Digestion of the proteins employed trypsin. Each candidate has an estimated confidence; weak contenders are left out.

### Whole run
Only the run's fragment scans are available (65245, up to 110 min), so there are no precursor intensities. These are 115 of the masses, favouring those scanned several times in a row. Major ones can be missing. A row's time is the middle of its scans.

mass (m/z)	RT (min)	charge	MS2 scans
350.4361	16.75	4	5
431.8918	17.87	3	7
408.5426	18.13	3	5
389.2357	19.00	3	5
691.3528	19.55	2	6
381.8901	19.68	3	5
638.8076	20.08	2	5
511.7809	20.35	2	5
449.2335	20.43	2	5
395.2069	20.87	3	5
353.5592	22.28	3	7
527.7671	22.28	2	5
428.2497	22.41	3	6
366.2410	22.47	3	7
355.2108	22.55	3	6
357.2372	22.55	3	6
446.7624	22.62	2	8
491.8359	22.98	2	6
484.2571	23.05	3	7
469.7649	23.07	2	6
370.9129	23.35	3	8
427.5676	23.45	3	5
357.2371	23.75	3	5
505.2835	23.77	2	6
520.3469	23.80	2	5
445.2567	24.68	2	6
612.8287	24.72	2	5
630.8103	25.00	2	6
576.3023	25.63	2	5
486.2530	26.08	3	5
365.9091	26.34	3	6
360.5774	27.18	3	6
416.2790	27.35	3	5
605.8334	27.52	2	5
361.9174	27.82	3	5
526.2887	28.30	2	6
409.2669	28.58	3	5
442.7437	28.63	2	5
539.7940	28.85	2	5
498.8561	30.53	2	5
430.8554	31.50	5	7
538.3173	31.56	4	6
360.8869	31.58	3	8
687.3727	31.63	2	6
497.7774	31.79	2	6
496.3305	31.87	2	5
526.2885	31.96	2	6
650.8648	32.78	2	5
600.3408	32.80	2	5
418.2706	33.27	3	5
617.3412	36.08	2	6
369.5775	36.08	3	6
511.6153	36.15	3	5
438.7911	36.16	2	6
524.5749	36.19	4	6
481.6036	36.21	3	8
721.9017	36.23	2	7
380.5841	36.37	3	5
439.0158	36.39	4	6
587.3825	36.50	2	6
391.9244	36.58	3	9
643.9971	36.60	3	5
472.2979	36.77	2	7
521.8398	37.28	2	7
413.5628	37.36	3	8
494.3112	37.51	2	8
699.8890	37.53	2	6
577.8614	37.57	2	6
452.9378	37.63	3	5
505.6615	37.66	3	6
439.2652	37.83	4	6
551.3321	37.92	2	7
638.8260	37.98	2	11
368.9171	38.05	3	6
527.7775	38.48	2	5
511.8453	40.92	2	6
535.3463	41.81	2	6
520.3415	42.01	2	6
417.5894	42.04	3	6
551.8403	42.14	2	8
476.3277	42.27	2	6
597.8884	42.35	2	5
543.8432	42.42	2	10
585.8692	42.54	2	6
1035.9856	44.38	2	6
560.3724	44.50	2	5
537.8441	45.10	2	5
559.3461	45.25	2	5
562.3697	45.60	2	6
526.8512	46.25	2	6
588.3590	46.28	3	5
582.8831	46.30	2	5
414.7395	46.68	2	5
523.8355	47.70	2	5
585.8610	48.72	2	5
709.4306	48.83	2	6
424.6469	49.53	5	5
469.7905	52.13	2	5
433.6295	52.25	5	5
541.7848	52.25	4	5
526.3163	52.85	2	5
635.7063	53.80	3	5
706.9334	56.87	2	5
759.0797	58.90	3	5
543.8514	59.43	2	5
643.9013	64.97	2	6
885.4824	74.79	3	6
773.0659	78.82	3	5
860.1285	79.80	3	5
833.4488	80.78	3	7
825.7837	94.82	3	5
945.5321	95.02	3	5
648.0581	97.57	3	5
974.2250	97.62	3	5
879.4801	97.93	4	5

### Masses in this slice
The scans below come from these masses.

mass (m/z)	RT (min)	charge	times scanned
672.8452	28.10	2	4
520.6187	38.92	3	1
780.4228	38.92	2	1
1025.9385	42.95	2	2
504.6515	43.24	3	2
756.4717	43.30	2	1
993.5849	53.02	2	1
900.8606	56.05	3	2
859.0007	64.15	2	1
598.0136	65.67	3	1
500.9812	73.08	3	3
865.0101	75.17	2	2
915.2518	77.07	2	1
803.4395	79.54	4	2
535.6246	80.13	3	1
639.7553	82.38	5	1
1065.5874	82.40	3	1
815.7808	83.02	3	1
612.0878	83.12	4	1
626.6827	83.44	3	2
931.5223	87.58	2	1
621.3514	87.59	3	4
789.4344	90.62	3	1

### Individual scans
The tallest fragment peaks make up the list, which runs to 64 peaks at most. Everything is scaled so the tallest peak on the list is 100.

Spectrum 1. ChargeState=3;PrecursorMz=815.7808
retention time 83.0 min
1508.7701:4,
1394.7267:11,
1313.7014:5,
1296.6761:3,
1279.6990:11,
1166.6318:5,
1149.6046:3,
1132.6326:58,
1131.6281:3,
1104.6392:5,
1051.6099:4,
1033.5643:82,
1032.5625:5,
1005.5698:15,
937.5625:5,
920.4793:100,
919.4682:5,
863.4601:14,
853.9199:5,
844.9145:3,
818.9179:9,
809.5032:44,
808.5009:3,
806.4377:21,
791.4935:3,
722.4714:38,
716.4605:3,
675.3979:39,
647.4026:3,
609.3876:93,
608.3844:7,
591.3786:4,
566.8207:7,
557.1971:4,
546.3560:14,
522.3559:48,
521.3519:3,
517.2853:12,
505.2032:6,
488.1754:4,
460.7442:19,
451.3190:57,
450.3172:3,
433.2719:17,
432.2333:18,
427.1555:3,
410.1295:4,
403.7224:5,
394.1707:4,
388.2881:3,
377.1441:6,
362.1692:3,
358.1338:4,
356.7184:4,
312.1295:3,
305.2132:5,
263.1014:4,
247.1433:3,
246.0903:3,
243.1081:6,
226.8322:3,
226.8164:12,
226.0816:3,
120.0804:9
Ion assignments:
- 451.3190: y1+
- 522.3559: y2+
- 609.3876: y3+
- 722.4714: y4+
- 809.5032: y5+
- 937.5625: y6+
- 1051.6099: y7+
- 1166.6318: y8+
- 1313.7014: y9+
- 433.2719: b1+
- 546.3560: b2+
- 675.3979: b3+
- 806.4377: b4+
- 863.4601: b5+
- 920.4793: b6+
- 1033.5643: b7+
- 1132.6326: b8+
- 1279.6990: b9+
- 1394.7267: b10+
- 1508.7701: b11+
- 591.3786: y3-H2O+
- 791.4935: y5-H2O+
- 1149.6046: y8-NH3+
- 1296.6761: y9-NH3+
- 647.4026: a3+
- 1005.5698: a7+
- 1104.6392: a8+
- 243.1081: int. NQ
- 246.0903: int. MGG
- 247.1433: int. VF
- 263.1014: int. FD
- 358.1338: int. DNQ
- 362.1692: int. VFD
- 377.1441: int. FDN
- 505.2032: int. FDNQ
- 120.0804: immonium F
- 305.2132: whole tag
Best candidate: (tmtpro)-QLEMGGLVFDNQSLSAK(tmtpro) (99%)

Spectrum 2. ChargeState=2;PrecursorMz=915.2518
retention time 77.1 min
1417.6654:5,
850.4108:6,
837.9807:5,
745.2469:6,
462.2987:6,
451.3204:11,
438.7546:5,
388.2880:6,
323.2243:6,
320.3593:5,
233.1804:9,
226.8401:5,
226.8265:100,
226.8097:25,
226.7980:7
Ion assignments: none made
Best candidate: no reliable match

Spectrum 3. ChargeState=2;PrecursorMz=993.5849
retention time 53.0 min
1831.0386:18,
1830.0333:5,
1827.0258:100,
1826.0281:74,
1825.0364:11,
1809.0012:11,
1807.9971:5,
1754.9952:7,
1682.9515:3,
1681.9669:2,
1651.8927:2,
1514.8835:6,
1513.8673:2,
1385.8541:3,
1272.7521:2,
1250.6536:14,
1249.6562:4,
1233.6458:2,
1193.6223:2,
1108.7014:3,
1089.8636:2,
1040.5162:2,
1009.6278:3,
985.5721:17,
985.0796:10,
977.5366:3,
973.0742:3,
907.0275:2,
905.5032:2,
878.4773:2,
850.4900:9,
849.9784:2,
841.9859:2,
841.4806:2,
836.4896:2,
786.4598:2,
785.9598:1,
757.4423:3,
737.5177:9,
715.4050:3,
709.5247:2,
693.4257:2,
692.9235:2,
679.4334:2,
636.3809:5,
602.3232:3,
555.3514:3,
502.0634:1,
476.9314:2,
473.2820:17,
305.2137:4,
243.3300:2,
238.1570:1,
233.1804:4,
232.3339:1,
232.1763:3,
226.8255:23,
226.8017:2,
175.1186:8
Ion assignments:
- 175.1186: y1+
- 473.2820: y4+
- 602.3232: y5+
- 715.4050: y6+
- 878.4773: y7+
- 977.5366: y8+
- 1249.6562: y11+
- 737.5177: b1+
- 1009.6278: b4+
- 1108.7014: b5+
- 636.3809: b6++
- 692.9235: b7++
- 1513.8673: b8+
- 757.4423: b8++
- 785.9598: b9++
- 849.9784: b10++
- 1681.9669: b10-NH3+
- 841.4806: b10-NH3++
- 709.5247: a1+
- 985.0796: prec-NH3++
- 305.2137: whole tag
- 693.4257: b7++ iso1
- 786.4598: b9++ iso1
- 841.9859: b10-NH3++ iso1
Best candidate: (tmtpro)-K(tmtpro)GSQVYIEGQLR (99%)

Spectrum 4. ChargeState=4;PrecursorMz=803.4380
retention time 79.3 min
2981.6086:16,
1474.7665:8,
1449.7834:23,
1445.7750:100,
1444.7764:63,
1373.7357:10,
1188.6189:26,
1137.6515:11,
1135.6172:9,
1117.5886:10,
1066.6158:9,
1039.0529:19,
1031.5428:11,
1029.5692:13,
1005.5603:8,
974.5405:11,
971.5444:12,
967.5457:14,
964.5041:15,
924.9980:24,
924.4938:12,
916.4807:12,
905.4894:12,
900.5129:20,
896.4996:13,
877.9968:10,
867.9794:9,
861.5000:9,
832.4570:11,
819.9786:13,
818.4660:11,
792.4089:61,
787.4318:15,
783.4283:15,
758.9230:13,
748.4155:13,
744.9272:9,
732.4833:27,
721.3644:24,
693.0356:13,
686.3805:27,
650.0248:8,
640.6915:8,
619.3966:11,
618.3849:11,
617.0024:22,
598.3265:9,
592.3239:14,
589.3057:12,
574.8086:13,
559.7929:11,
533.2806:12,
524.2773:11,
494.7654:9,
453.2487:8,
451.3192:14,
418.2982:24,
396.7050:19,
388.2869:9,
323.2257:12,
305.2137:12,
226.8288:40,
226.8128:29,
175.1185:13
Ion assignments:
- 175.1185: y1+
- 1031.5428: y8+
- 592.3239: b3+
- 721.3644: b4+
- 792.4089: b5+
- 905.4894: b6+
- 819.9786: b10++
- 1005.5603: b13++
- 783.4283: y6-CH4SO+
- 967.5457: y8-CH4SO+
- 1066.6158: y9-CH4SO+
- 1137.6515: y10-CH4SO+
- 305.2137: whole tag
Best candidate: (tmtpro)-TDAEALTSLK(tmtpro)DQQAVAIQM(ox)HFLR (90%)

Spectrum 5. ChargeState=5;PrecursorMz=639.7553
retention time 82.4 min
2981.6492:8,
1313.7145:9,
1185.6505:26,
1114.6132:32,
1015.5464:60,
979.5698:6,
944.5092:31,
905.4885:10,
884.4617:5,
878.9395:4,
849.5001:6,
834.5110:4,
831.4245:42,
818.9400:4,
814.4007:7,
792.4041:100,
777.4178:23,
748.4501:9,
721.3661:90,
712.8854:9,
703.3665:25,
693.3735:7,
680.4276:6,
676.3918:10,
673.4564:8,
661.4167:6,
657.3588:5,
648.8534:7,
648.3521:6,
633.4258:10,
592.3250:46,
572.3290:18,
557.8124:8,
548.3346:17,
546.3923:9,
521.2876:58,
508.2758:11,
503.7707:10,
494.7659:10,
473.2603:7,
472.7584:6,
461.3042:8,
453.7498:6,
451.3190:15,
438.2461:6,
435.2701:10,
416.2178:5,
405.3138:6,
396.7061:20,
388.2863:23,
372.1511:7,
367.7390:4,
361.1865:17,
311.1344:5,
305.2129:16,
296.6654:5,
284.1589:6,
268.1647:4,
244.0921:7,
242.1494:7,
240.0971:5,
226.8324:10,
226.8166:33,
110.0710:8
Relative to scan 4, the neutral mass is about 15.98 Da lighter. The peaks in common include scan 4's b3+, b4+, b5+ and b6+. Moved by the same mass: scan 4's y8+ to 1015.5464.
Ion assignments:
- 435.2701: y3+
- 572.3290: y4+
- 703.3665: y5+
- 831.4245: y6+
- 416.2178: y6++
- 944.5092: y7+
- 472.7584: y7++
- 1015.5464: y8+
- 508.2758: y8++
- 1114.6132: y9+
- 557.8124: y9++
- 1185.6505: y10+
- 1313.7145: y11+
- 657.3588: y11++
- 521.2876: b2+
- 592.3250: b3+
- 721.3661: b4+
- 792.4041: b5+
- 905.4885: b6+
- 814.4007: y6-NH3+
- 693.3735: a4+
- 242.1494: int. IQ
- 244.0921: int. DQ
- 372.1511: int. DQQ
- 546.3923: int. LK(tmtpro)
- 548.3346: int. K(tmtpro)D
- 633.4258: int. SLK(tmtpro)
- 661.4167: int. LK(tmtpro)D
- 676.3918: int. K(tmtpro)DQ
- 748.4501: int. SLK(tmtpro)D
- 110.0710: immonium H
- 305.2129: whole tag
- 473.2603: y7++ iso1
Best candidate: (tmtpro)-TDAEALTSLK(tmtpro)DQQAVAIQMHFLR (99%)

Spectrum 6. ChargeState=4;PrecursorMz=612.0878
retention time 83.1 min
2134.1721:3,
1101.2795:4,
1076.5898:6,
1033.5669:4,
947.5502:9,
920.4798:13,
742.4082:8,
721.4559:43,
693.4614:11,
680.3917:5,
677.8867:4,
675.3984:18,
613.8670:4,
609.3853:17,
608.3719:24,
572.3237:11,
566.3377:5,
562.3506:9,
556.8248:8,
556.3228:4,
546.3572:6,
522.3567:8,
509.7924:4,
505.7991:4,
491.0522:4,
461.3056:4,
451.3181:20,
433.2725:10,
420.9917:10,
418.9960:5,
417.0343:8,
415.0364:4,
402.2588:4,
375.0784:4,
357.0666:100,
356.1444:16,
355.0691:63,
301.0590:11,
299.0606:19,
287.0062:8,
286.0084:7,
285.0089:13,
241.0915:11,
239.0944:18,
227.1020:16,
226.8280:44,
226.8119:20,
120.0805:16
The same neutral mass as scan 1, in a different charge state and at about the same time. Recurring here: that scan's b1+, b2+, b3+, b6+, b7+, y1+, y2+ and y3+.
Ion assignments:
- 451.3181: y1+
- 522.3567: y2+
- 609.3853: y3+
- 433.2725: b1+
- 546.3572: b2+
- 675.3984: b3+
- 920.4798: b6+
- 1033.5669: b7+
- 120.0805: immonium F
Best candidate: (tmtpro)-QLEMGGLVFDNQSLSAK(tmtpro) (99%)

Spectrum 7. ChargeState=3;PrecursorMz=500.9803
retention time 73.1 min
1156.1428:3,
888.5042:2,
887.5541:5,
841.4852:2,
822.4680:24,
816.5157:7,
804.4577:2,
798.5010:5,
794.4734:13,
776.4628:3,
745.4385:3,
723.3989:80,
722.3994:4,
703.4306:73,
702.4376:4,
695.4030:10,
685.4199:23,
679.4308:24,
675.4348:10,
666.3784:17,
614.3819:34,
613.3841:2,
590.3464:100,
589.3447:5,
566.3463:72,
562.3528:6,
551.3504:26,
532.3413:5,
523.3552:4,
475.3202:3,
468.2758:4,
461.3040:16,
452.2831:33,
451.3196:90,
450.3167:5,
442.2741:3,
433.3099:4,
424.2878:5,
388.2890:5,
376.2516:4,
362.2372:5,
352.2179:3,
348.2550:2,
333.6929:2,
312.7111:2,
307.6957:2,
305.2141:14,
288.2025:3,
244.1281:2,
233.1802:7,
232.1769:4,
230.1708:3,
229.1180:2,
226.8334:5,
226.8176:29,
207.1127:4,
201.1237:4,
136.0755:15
Ion assignments:
- 451.3196: y1+
- 614.3819: y2+
- 307.6957: y2++
- 685.4199: y3+
- 798.5010: y4+
- 362.2372: b1+
- 461.3040: b2+
- 590.3464: b3+
- 703.4306: b4+
- 816.5157: b5+
- 887.5541: b6+
- 433.3099: a2+
- 562.3528: a3+
- 675.4348: a4+
- 201.1237: int. VE-CO
- 229.1180: int. VE
- 136.0755: immonium Y
- 305.2141: whole tag
Best candidate: (tmtpro)-GVEILAYK(tmtpro) (99%)

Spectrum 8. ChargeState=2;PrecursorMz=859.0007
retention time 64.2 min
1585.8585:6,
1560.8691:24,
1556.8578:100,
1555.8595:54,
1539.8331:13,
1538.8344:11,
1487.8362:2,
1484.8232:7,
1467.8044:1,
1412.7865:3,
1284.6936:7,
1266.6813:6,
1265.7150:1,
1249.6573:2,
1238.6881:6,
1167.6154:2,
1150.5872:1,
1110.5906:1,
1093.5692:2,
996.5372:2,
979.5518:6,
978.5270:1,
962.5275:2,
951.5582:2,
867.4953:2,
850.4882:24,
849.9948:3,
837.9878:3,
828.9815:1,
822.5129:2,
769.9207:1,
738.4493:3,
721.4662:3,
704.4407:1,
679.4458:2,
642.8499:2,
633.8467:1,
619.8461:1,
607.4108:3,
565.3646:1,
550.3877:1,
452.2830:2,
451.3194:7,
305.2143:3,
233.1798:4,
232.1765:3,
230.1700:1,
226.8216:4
Ion assignments:
- 451.3194: y1+
- 550.3877: y2+
- 607.4108: y3+
- 738.4493: y4+
- 867.4953: y5+
- 996.5372: y6+
- 1265.7150: y8+
- 452.2830: b1+
- 565.3646: b2+
- 721.4662: b3+
- 979.5518: b5+
- 1110.5906: b6+
- 1167.6154: b7+
- 1266.6813: b8+
- 633.8467: b8++
- 978.5270: y6-H2O+
- 704.4407: b3-NH3+
- 962.5275: b5-NH3+
- 1093.5692: b6-NH3+
- 1150.5872: b7-NH3+
- 1249.6573: b8-NH3+
- 951.5582: a5+
- 1238.6881: a8+
- 849.9948: prec-H2O++
- 850.4882: prec-NH3++
- 305.2143: whole tag
Best candidate: (tmtpro)-FLREEMGVK(tmtpro) (99%)

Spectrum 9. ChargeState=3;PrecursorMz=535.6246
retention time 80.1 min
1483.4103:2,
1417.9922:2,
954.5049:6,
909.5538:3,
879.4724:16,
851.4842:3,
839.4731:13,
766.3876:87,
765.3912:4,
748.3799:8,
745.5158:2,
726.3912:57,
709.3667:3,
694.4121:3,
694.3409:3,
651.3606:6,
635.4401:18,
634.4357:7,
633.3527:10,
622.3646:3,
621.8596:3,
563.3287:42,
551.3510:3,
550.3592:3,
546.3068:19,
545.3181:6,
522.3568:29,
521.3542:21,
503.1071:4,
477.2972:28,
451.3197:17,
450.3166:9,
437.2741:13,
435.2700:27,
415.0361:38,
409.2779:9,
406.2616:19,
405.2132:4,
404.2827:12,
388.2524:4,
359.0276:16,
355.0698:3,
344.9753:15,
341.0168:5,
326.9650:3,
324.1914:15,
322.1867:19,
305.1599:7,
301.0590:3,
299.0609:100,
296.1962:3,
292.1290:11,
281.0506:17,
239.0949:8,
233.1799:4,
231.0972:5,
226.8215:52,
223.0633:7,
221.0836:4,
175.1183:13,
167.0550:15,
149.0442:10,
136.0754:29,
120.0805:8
Ion assignments:
- 175.1183: y1+
- 322.1867: y2+
- 435.2700: y3+
- 563.3287: y4+
- 726.3912: y5+
- 839.4731: y6+
- 954.5049: y7+
- 406.2616: b1+
- 477.2972: b2+
- 651.3606: b4+
- 766.3876: b5+
- 879.4724: b6+
- 305.1599: y2-NH3+
- 545.3181: y4-H2O+
- 546.3068: y4-NH3+
- 709.3667: y5-NH3+
- 633.3527: b4-H2O+
- 748.3799: b5-H2O+
- 292.1290: int. YQ
- 405.2132: int. LYQ
- 120.0805: immonium F
- 136.0754: immonium Y
Best candidate: (tmtpro)-TASSDLYQLFR (99%)

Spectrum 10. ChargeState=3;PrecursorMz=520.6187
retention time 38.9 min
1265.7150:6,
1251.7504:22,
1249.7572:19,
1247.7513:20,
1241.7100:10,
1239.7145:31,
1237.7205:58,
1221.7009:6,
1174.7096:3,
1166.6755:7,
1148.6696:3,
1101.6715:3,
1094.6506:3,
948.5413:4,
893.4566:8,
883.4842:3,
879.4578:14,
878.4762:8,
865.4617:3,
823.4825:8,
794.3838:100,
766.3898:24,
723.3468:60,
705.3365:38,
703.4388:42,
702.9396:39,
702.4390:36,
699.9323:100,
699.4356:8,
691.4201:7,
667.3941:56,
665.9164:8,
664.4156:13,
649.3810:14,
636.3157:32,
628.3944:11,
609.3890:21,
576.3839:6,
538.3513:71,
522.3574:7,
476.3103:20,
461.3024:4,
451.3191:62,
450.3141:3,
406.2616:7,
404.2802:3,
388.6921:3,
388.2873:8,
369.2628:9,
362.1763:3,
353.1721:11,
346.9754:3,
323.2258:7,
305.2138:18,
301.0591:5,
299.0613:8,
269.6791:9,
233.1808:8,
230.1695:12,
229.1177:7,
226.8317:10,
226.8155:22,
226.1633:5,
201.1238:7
Ion assignments:
- 451.3191: y1+
- 226.1633: y1++
- 538.3513: y2+
- 269.6791: y2++
- 667.3941: y3+
- 406.2616: b1+
- 636.3157: b3+
- 723.3468: b4+
- 794.3838: b5+
- 893.4566: b6+
- 649.3810: y3-H2O+
- 705.3365: b4-H2O+
- 766.3898: a5+
- 865.4617: a6+
- 305.2138: whole tag
Best candidate: (tmtpro)-TDDSAVESK(tmtpro) (99%)

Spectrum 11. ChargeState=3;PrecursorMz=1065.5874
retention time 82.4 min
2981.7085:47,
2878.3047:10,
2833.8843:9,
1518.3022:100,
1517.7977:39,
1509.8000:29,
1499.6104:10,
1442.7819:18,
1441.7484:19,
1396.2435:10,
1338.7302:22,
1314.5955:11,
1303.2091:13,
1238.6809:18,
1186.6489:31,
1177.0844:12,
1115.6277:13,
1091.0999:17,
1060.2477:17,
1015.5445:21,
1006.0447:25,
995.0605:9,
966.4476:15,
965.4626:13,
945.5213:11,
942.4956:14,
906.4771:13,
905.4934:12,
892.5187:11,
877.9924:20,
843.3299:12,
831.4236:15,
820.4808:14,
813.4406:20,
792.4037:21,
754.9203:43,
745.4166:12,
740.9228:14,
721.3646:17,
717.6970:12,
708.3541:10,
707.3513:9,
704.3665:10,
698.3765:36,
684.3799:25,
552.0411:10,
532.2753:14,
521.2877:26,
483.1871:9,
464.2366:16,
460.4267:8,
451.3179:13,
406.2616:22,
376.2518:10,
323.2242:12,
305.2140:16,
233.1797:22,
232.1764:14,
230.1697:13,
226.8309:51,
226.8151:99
The same neutral mass as scan 5, in a different charge state and at about the same time. Shared peaks include scan 5's b2+, b4+, b5+, b6+, y6+ and y8+.
Ion assignments:
- 831.4236: y6+
- 1015.5445: y8+
- 1441.7484: y12+
- 995.0605: y14++
- 406.2616: b1+
- 521.2877: b2+
- 721.3646: b4+
- 792.4037: b5+
- 905.4934: b6+
- 1303.2091: b19-H2O++
- 305.2140: whole tag
Best candidate: (tmtpro)-TDAEALTSLK(tmtpro)DQQAVAIQMHFLR (90%)

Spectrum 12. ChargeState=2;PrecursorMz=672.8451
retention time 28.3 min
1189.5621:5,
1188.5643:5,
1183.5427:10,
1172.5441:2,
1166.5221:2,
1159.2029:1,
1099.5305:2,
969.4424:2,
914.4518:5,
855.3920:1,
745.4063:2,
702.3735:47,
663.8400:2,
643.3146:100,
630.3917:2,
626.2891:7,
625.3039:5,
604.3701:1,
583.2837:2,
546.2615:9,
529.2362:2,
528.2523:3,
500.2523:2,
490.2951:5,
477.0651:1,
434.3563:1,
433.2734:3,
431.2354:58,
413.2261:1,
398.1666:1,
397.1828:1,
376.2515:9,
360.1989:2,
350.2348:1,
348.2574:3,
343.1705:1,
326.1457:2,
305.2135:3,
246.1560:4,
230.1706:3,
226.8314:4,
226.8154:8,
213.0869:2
Ion assignments:
- 246.1560: y2+
- 360.1989: y3+
- 431.2354: y4+
- 546.2615: y5+
- 643.3146: y6+
- 855.3920: y8+
- 969.4424: y10+
- 376.2515: b1+
- 433.2734: b2+
- 490.2951: b3+
- 702.3735: b5+
- 914.4518: b7+
- 1099.5305: b9+
- 343.1705: y3-NH3+
- 413.2261: y4-H2O+
- 529.2362: y5-NH3+
- 626.2891: y6-NH3+
- 348.2574: a1+
- 663.8400: prec-H2O++
- 213.0869: int. PD
- 398.1666: int. PN(deam)AN
- 305.2135: whole tag
Best candidate: (tmtpro)-AGGPDPN(deam)ANAR (99%)

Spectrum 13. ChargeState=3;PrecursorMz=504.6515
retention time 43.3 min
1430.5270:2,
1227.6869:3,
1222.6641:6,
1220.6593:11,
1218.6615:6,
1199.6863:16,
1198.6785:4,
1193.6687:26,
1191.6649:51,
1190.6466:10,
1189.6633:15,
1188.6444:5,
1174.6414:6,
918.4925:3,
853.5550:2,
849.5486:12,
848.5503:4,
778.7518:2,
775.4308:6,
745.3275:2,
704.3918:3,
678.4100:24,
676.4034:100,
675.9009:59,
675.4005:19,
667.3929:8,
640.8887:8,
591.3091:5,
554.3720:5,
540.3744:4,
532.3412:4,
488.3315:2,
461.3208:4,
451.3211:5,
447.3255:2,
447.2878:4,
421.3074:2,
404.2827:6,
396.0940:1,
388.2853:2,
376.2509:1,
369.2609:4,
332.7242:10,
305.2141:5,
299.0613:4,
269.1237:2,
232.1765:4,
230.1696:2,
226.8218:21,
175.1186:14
Ion assignments:
- 175.1186: y1+
- 591.3091: y5+
- 704.3918: y6+
- 775.4308: y7+
- 369.2609: b1++
- 461.3208: b3++
- 554.3720: b5++
- 305.2141: whole tag
Best candidate: (tmtpro)-K(tmtpro)AISVTER (90%)

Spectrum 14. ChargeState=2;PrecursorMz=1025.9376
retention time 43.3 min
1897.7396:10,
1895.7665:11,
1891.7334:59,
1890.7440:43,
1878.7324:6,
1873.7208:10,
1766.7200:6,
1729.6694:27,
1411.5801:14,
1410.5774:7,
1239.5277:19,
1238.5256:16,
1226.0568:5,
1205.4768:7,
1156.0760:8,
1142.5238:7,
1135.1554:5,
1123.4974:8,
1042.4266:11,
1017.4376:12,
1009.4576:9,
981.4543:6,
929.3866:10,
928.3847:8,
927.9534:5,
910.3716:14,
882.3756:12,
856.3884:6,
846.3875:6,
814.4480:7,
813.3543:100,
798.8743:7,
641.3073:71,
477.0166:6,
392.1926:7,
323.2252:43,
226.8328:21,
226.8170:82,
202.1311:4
Ion assignments: none made
Best candidate: unassigned

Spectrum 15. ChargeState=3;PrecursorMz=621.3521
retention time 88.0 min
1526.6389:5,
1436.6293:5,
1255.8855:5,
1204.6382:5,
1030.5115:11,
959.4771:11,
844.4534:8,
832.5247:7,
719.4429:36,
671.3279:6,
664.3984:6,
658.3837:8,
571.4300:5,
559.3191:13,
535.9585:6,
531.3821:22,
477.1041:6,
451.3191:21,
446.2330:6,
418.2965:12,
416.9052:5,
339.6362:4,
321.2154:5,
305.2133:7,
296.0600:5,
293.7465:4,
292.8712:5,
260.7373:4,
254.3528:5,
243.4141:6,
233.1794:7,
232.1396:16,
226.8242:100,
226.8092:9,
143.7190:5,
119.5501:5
Ion assignments:
- 232.1396: y2+
- 446.2330: y4+
- 559.3191: y5+
- 658.3837: y6+
- 844.4534: y8+
- 959.4771: y9+
- 1030.5115: y10+
- 418.2965: b1+
- 531.3821: b2+
- 719.4429: b4+
- 832.5247: b5+
- 1204.6382: b9+
- 305.2133: whole tag
Best candidate: (tmtpro)-LIMGLADGEVLVDGR (99%)

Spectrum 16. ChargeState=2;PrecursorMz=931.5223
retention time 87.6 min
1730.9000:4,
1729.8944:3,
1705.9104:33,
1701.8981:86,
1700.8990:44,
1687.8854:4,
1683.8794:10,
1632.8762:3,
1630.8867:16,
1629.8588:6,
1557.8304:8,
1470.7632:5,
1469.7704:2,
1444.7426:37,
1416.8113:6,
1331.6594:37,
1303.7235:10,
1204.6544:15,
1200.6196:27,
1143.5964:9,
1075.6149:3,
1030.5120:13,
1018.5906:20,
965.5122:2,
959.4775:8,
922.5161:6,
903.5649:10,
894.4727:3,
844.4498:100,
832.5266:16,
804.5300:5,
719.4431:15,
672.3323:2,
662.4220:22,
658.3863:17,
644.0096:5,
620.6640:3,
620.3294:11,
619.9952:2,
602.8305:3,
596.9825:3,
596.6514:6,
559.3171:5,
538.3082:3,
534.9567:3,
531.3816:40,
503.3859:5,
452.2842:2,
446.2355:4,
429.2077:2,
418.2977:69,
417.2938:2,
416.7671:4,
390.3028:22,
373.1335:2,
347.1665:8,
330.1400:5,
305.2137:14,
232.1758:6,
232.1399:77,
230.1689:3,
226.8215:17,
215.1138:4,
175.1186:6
Same neutral mass as scan 15, at another charge and at about the same time. Shared peaks include that scan's b9+, y2+, y4+, y5+, y6+, y8+, y9+ and y10+.
Ion assignments:
- 175.1186: y1+
- 232.1399: y2+
- 347.1665: y3+
- 446.2355: y4+
- 559.3171: y5+
- 658.3863: y6+
- 844.4498: y8+
- 959.4775: y9+
- 1030.5120: y10+
- 1143.5964: y11+
- 1200.6196: y12+
- 1331.6594: y13+
- 1444.7426: y14+
- 418.2977: b1+
- 531.3816: b2+
- 662.4220: b3+
- 719.4431: b4+
- 832.5266: b5+
- 903.5649: b6+
- 1018.5906: b7+
- 1075.6149: b8+
- 1204.6544: b9+
- 1303.7235: b10+
- 1416.8113: b11+
- 1630.8867: b13+
- 215.1138: y2-NH3+
- 330.1400: y3-NH3+
- 429.2077: y4-NH3+
- 390.3028: a1+
- 503.3859: a2+
- 804.5300: a5+
- 922.5161: prec-H2O++
- 373.1335: int. ADGE
- 305.2137: whole tag
Best candidate: (tmtpro)-LIMGLADGEVLVDGR (99%)

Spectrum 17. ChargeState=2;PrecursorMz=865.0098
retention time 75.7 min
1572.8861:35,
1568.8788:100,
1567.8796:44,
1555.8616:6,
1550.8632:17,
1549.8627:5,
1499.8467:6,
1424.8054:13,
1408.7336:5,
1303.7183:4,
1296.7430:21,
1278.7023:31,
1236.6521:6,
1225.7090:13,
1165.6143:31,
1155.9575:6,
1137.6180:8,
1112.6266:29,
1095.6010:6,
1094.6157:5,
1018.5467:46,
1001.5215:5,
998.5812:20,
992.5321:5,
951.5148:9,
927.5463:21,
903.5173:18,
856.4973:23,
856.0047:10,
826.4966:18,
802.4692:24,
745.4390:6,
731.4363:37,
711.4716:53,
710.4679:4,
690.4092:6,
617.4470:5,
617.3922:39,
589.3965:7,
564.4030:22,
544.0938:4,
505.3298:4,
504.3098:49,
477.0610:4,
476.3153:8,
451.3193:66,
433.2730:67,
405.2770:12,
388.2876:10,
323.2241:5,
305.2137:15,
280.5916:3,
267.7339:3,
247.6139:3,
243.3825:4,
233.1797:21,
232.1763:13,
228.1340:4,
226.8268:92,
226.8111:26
Ion assignments:
- 451.3193: y1+
- 564.4030: y2+
- 711.4716: y3+
- 826.4966: y4+
- 927.5463: y5+
- 998.5812: y6+
- 1112.6266: y7+
- 1225.7090: y8+
- 1296.7430: y9+
- 433.2730: b1+
- 504.3098: b2+
- 617.3922: b3+
- 731.4363: b4+
- 802.4692: b5+
- 903.5173: b6+
- 1018.5467: b7+
- 1165.6143: b8+
- 1278.7023: b9+
- 1094.6157: y7-H2O+
- 1095.6010: y7-NH3+
- 1001.5215: b7-NH3+
- 405.2770: a1+
- 476.3153: a2+
- 589.3965: a3+
- 1137.6180: a8+
- 856.0047: prec-H2O++
- 856.4973: prec-NH3++
- 228.1340: int. LN
- 305.2137: whole tag
Best candidate: (tmtpro)-QALNATDFLK(tmtpro) (99%)

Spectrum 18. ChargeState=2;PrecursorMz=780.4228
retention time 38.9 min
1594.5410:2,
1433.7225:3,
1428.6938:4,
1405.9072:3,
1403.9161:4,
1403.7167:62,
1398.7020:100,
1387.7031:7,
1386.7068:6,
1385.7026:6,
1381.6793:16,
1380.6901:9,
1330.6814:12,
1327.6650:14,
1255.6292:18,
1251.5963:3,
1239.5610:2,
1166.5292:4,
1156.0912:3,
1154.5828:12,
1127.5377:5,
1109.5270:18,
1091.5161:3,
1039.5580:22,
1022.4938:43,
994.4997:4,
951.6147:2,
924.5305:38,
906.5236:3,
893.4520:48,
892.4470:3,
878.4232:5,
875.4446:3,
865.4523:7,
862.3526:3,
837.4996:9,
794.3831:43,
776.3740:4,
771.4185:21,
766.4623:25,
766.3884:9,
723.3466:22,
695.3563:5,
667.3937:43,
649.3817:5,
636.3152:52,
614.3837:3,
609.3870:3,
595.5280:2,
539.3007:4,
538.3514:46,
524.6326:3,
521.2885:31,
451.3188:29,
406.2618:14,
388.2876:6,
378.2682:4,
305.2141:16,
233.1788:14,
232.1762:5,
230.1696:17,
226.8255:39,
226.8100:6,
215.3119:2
Same neutral mass as scan 10, in a different charge state and at about the same time. The peaks in common include that scan's b1+, b3+, b4+, b5+, b6+, y1+, y2+ and y3+.
Ion assignments:
- 451.3188: y1+
- 538.3514: y2+
- 667.3937: y3+
- 766.4623: y4+
- 837.4996: y5+
- 924.5305: y6+
- 1039.5580: y7+
- 1154.5828: y8+
- 406.2618: b1+
- 521.2885: b2+
- 636.3152: b3+
- 723.3466: b4+
- 794.3831: b5+
- 893.4520: b6+
- 1022.4938: b7+
- 1109.5270: b8+
- 649.3817: y3-H2O+
- 906.5236: y6-H2O+
- 776.3740: b5-H2O+
- 875.4446: b6-H2O+
- 1091.5161: b8-H2O+
- 378.2682: a1+
- 695.3563: a4+
- 766.3884: a5+
- 865.4523: a6+
- 994.4997: a7+
- 771.4185: prec-H2O++
- 305.2141: whole tag
Best candidate: (tmtpro)-TDDSAVESK(tmtpro) (99%)

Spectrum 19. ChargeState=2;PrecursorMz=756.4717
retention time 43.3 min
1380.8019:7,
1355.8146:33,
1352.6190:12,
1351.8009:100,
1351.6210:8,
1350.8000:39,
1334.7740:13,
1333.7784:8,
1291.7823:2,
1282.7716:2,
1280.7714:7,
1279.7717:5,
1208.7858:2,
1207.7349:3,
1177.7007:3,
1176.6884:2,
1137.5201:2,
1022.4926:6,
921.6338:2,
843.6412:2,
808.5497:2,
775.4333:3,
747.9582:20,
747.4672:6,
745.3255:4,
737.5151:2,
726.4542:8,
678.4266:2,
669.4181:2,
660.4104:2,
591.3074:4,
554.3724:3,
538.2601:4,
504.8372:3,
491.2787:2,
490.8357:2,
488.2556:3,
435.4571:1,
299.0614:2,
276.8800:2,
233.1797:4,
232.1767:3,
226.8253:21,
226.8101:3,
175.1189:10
Same neutral mass as scan 13, in a different charge state and at about the same time. Shared peaks include that scan's b5++, y1+, y5+ and y7+.
Ion assignments:
- 175.1189: y1+
- 591.3074: y5+
- 775.4333: y7+
- 737.5151: b1+
- 808.5497: b2+
- 921.6338: b3+
- 504.8372: b4++
- 554.3724: b5++
- 1208.7858: b6+
- 669.4181: b7++
- 660.4104: b7-H2O++
- 747.4672: prec-H2O++
- 747.9582: prec-NH3++
Best candidate: (tmtpro)-K(tmtpro)AISVTER (99%)

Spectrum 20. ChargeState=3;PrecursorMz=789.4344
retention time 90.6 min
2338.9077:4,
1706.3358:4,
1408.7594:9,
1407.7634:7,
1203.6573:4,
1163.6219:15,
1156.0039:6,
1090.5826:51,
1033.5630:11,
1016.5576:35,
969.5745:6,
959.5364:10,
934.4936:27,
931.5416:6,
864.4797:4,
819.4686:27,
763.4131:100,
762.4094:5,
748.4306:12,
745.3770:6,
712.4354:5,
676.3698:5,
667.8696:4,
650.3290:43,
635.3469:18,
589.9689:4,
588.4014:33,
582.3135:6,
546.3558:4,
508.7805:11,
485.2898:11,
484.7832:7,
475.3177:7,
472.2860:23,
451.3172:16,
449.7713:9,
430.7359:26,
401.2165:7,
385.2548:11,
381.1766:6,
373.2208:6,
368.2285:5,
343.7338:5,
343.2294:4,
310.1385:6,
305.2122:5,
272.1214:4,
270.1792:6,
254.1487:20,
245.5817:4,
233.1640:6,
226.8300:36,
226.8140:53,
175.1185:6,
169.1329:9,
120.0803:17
Ion assignments:
- 175.1185: y1+
- 385.2548: y3+
- 472.2860: y4+
- 635.3469: y5+
- 748.4306: y6+
- 819.4686: y7+
- 934.4936: y8+
- 1033.5630: y9+
- 1090.5826: y10+
- 1203.6573: y11+
- 1407.7634: y13+
- 650.3290: b3+
- 763.4131: b4+
- 959.5364: b6+
- 1016.5576: b7+
- 1163.6219: b8+
- 368.2285: y3-NH3+
- 931.5416: a6+
- 254.1487: int. PVG
- 270.1792: int. IGV
- 272.1214: int. GVD
- 401.2165: int. PVGF
- 120.0803: immonium F
- 305.2122: whole tag
- 1408.7594: y13+ iso1
Best candidate: (tmtpro)-ETDLPVGFIGVDALYSPIR (99%)

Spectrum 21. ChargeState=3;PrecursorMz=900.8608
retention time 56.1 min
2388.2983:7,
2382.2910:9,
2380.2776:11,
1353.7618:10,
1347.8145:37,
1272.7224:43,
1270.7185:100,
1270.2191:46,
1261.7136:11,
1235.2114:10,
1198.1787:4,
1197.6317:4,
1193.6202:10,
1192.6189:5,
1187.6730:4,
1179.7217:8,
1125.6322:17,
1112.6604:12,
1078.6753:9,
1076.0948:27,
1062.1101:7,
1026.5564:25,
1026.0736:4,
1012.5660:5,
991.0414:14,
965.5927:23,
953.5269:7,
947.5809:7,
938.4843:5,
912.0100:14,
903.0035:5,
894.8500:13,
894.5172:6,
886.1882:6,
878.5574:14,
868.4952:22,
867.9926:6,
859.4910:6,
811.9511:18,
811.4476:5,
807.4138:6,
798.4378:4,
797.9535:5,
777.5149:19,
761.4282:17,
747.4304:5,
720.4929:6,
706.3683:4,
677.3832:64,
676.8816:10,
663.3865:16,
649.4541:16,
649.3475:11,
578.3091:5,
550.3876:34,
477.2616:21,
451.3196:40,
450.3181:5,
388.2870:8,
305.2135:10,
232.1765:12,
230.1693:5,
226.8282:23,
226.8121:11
Ion assignments:
- 451.3196: y1+
- 550.3876: y2+
- 649.4541: y3+
- 720.4929: y4+
- 777.5149: y5+
- 878.5574: y6+
- 965.5927: y7+
- 1078.6753: y8+
- 1179.7217: y9+
- 1347.8145: y11+
- 947.5809: y14++
- 1112.6604: y18++
- 477.2616: b2+
- 578.3091: b3+
- 649.3475: b4+
- 706.3683: b5+
- 807.4138: b6+
- 1353.7618: b9+
- 677.3832: b9++
- 761.4282: b11++
- 811.9511: b12++
- 868.4952: b13++
- 912.0100: b14++
- 991.0414: b16++
- 1026.5564: b17++
- 1076.0948: b18++
- 1125.6322: b19++
- 859.4910: b13-H2O++
- 903.0035: b14-H2O++
- 953.5269: b15-H2O++
- 894.8500: prec-H2O+++
- 305.2135: whole tag
Best candidate: (tmtpro)-GDTAGTGGK(tmtpro)PATLSTGAVVK(tmtpro) (99%)

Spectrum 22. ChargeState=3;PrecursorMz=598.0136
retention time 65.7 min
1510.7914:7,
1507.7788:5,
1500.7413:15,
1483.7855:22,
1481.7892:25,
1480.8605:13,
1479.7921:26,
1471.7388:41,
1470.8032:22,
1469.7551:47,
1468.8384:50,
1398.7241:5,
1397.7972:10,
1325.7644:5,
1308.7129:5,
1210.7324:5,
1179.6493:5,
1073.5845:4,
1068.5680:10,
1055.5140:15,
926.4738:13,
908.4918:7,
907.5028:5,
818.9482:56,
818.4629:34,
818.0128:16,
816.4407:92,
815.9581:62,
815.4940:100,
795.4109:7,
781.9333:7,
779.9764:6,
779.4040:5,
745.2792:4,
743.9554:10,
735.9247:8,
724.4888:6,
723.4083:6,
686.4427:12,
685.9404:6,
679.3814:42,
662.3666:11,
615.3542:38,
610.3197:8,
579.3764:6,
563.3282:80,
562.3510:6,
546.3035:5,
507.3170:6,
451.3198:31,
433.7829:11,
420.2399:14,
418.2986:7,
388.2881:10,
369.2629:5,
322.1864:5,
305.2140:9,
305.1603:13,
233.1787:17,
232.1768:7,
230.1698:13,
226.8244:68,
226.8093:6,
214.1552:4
Ion assignments:
- 322.1864: y2+
- 563.3282: y4+
- 779.4040: y6+
- 926.4738: y7+
- 1055.5140: y8+
- 369.2629: b1++
- 433.7829: b2++
- 507.3170: b3++
- 615.3542: b5++
- 679.3814: b6++
- 735.9247: b7++
- 305.1603: y2-NH3+
- 546.3035: y4-NH3+
- 305.2140: whole tag
Best candidate: (tmtpro)-K(tmtpro)EFTDQIFR (99%)

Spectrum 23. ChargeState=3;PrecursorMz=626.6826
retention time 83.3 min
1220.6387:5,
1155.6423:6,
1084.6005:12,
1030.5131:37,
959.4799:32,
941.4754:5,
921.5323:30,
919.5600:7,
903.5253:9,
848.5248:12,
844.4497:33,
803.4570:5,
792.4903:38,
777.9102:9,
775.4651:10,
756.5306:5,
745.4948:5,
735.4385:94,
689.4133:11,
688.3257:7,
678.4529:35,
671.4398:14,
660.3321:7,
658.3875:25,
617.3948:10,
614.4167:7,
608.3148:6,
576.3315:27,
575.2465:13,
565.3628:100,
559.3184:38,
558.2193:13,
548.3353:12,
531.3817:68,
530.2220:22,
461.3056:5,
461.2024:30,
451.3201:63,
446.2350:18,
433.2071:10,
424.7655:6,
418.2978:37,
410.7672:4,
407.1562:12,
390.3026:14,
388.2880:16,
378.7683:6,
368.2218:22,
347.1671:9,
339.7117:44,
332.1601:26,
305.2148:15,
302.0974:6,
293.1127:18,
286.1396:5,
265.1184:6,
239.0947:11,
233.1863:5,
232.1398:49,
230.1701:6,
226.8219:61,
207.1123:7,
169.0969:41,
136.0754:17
Relative to scan 15, this peptide measures about 15.99 Da heavier. Shared peaks include scan 15's b2+, y2+, y4+, y5+, y6+, y8+, y9+ and y10+. Shifted by that mass: scan 15's b4+ to 735.4385, b5+ to 848.5248, b9+ to 1220.6387.
Ion assignments:
- 232.1398: y2+
- 347.1671: y3+
- 446.2350: y4+
- 559.3184: y5+
- 658.3875: y6+
- 844.4497: y8+
- 959.4799: y9+
- 1030.5131: y10+
- 418.2978: b1+
- 531.3817: b2+
- 735.4385: b4+
- 848.5248: b5+
- 919.5600: b6+
- 1220.6387: b9+
- 941.4754: y9-H2O+
- 614.4167: b3-CH4SO+
- 671.4398: b4-CH4SO+
- 390.3026: a1+
- 286.1396: int. GEV
- 302.0974: int. DGE
- 305.2148: whole tag
Best candidate: (tmtpro)-LIM(ox)GLADGEVLVDGR (99%)

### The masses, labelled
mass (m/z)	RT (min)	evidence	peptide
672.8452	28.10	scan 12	(tmtpro)-AGGPDPN(deam)ANAR
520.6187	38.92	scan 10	(tmtpro)-TDDSAVESK(tmtpro)
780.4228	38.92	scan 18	(tmtpro)-TDDSAVESK(tmtpro)
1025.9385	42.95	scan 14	unlabelled
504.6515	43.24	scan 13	(tmtpro)-K(tmtpro)AISVTER
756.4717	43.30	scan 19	(tmtpro)-K(tmtpro)AISVTER
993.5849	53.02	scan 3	(tmtpro)-K(tmtpro)GSQVYIEGQLR
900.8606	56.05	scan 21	(tmtpro)-GDTAGTGGK(tmtpro)PATLSTGAVVK(tmtpro)
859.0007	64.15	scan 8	(tmtpro)-FLREEMGVK(tmtpro)
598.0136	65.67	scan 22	(tmtpro)-K(tmtpro)EFTDQIFR
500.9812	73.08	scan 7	(tmtpro)-GVEILAYK(tmtpro)
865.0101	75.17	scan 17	(tmtpro)-QALNATDFLK(tmtpro)
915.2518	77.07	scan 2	unlabelled
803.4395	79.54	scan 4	(tmtpro)-TDAEALTSLK(tmtpro)DQQAVAIQM(ox)HFLR
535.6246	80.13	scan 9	(tmtpro)-TASSDLYQLFR
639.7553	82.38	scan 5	(tmtpro)-TDAEALTSLK(tmtpro)DQQAVAIQMHFLR
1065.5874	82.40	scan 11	(tmtpro)-TDAEALTSLK(tmtpro)DQQAVAIQMHFLR
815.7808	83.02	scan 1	(tmtpro)-QLEMGGLVFDNQSLSAK(tmtpro)
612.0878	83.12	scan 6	(tmtpro)-QLEMGGLVFDNQSLSAK(tmtpro)
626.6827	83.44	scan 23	(tmtpro)-LIM(ox)GLADGEVLVDGR
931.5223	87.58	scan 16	(tmtpro)-LIMGLADGEVLVDGR
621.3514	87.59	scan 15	(tmtpro)-LIMGLADGEVLVDGR
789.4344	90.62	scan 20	(tmtpro)-ETDLPVGFIGVDALYSPIR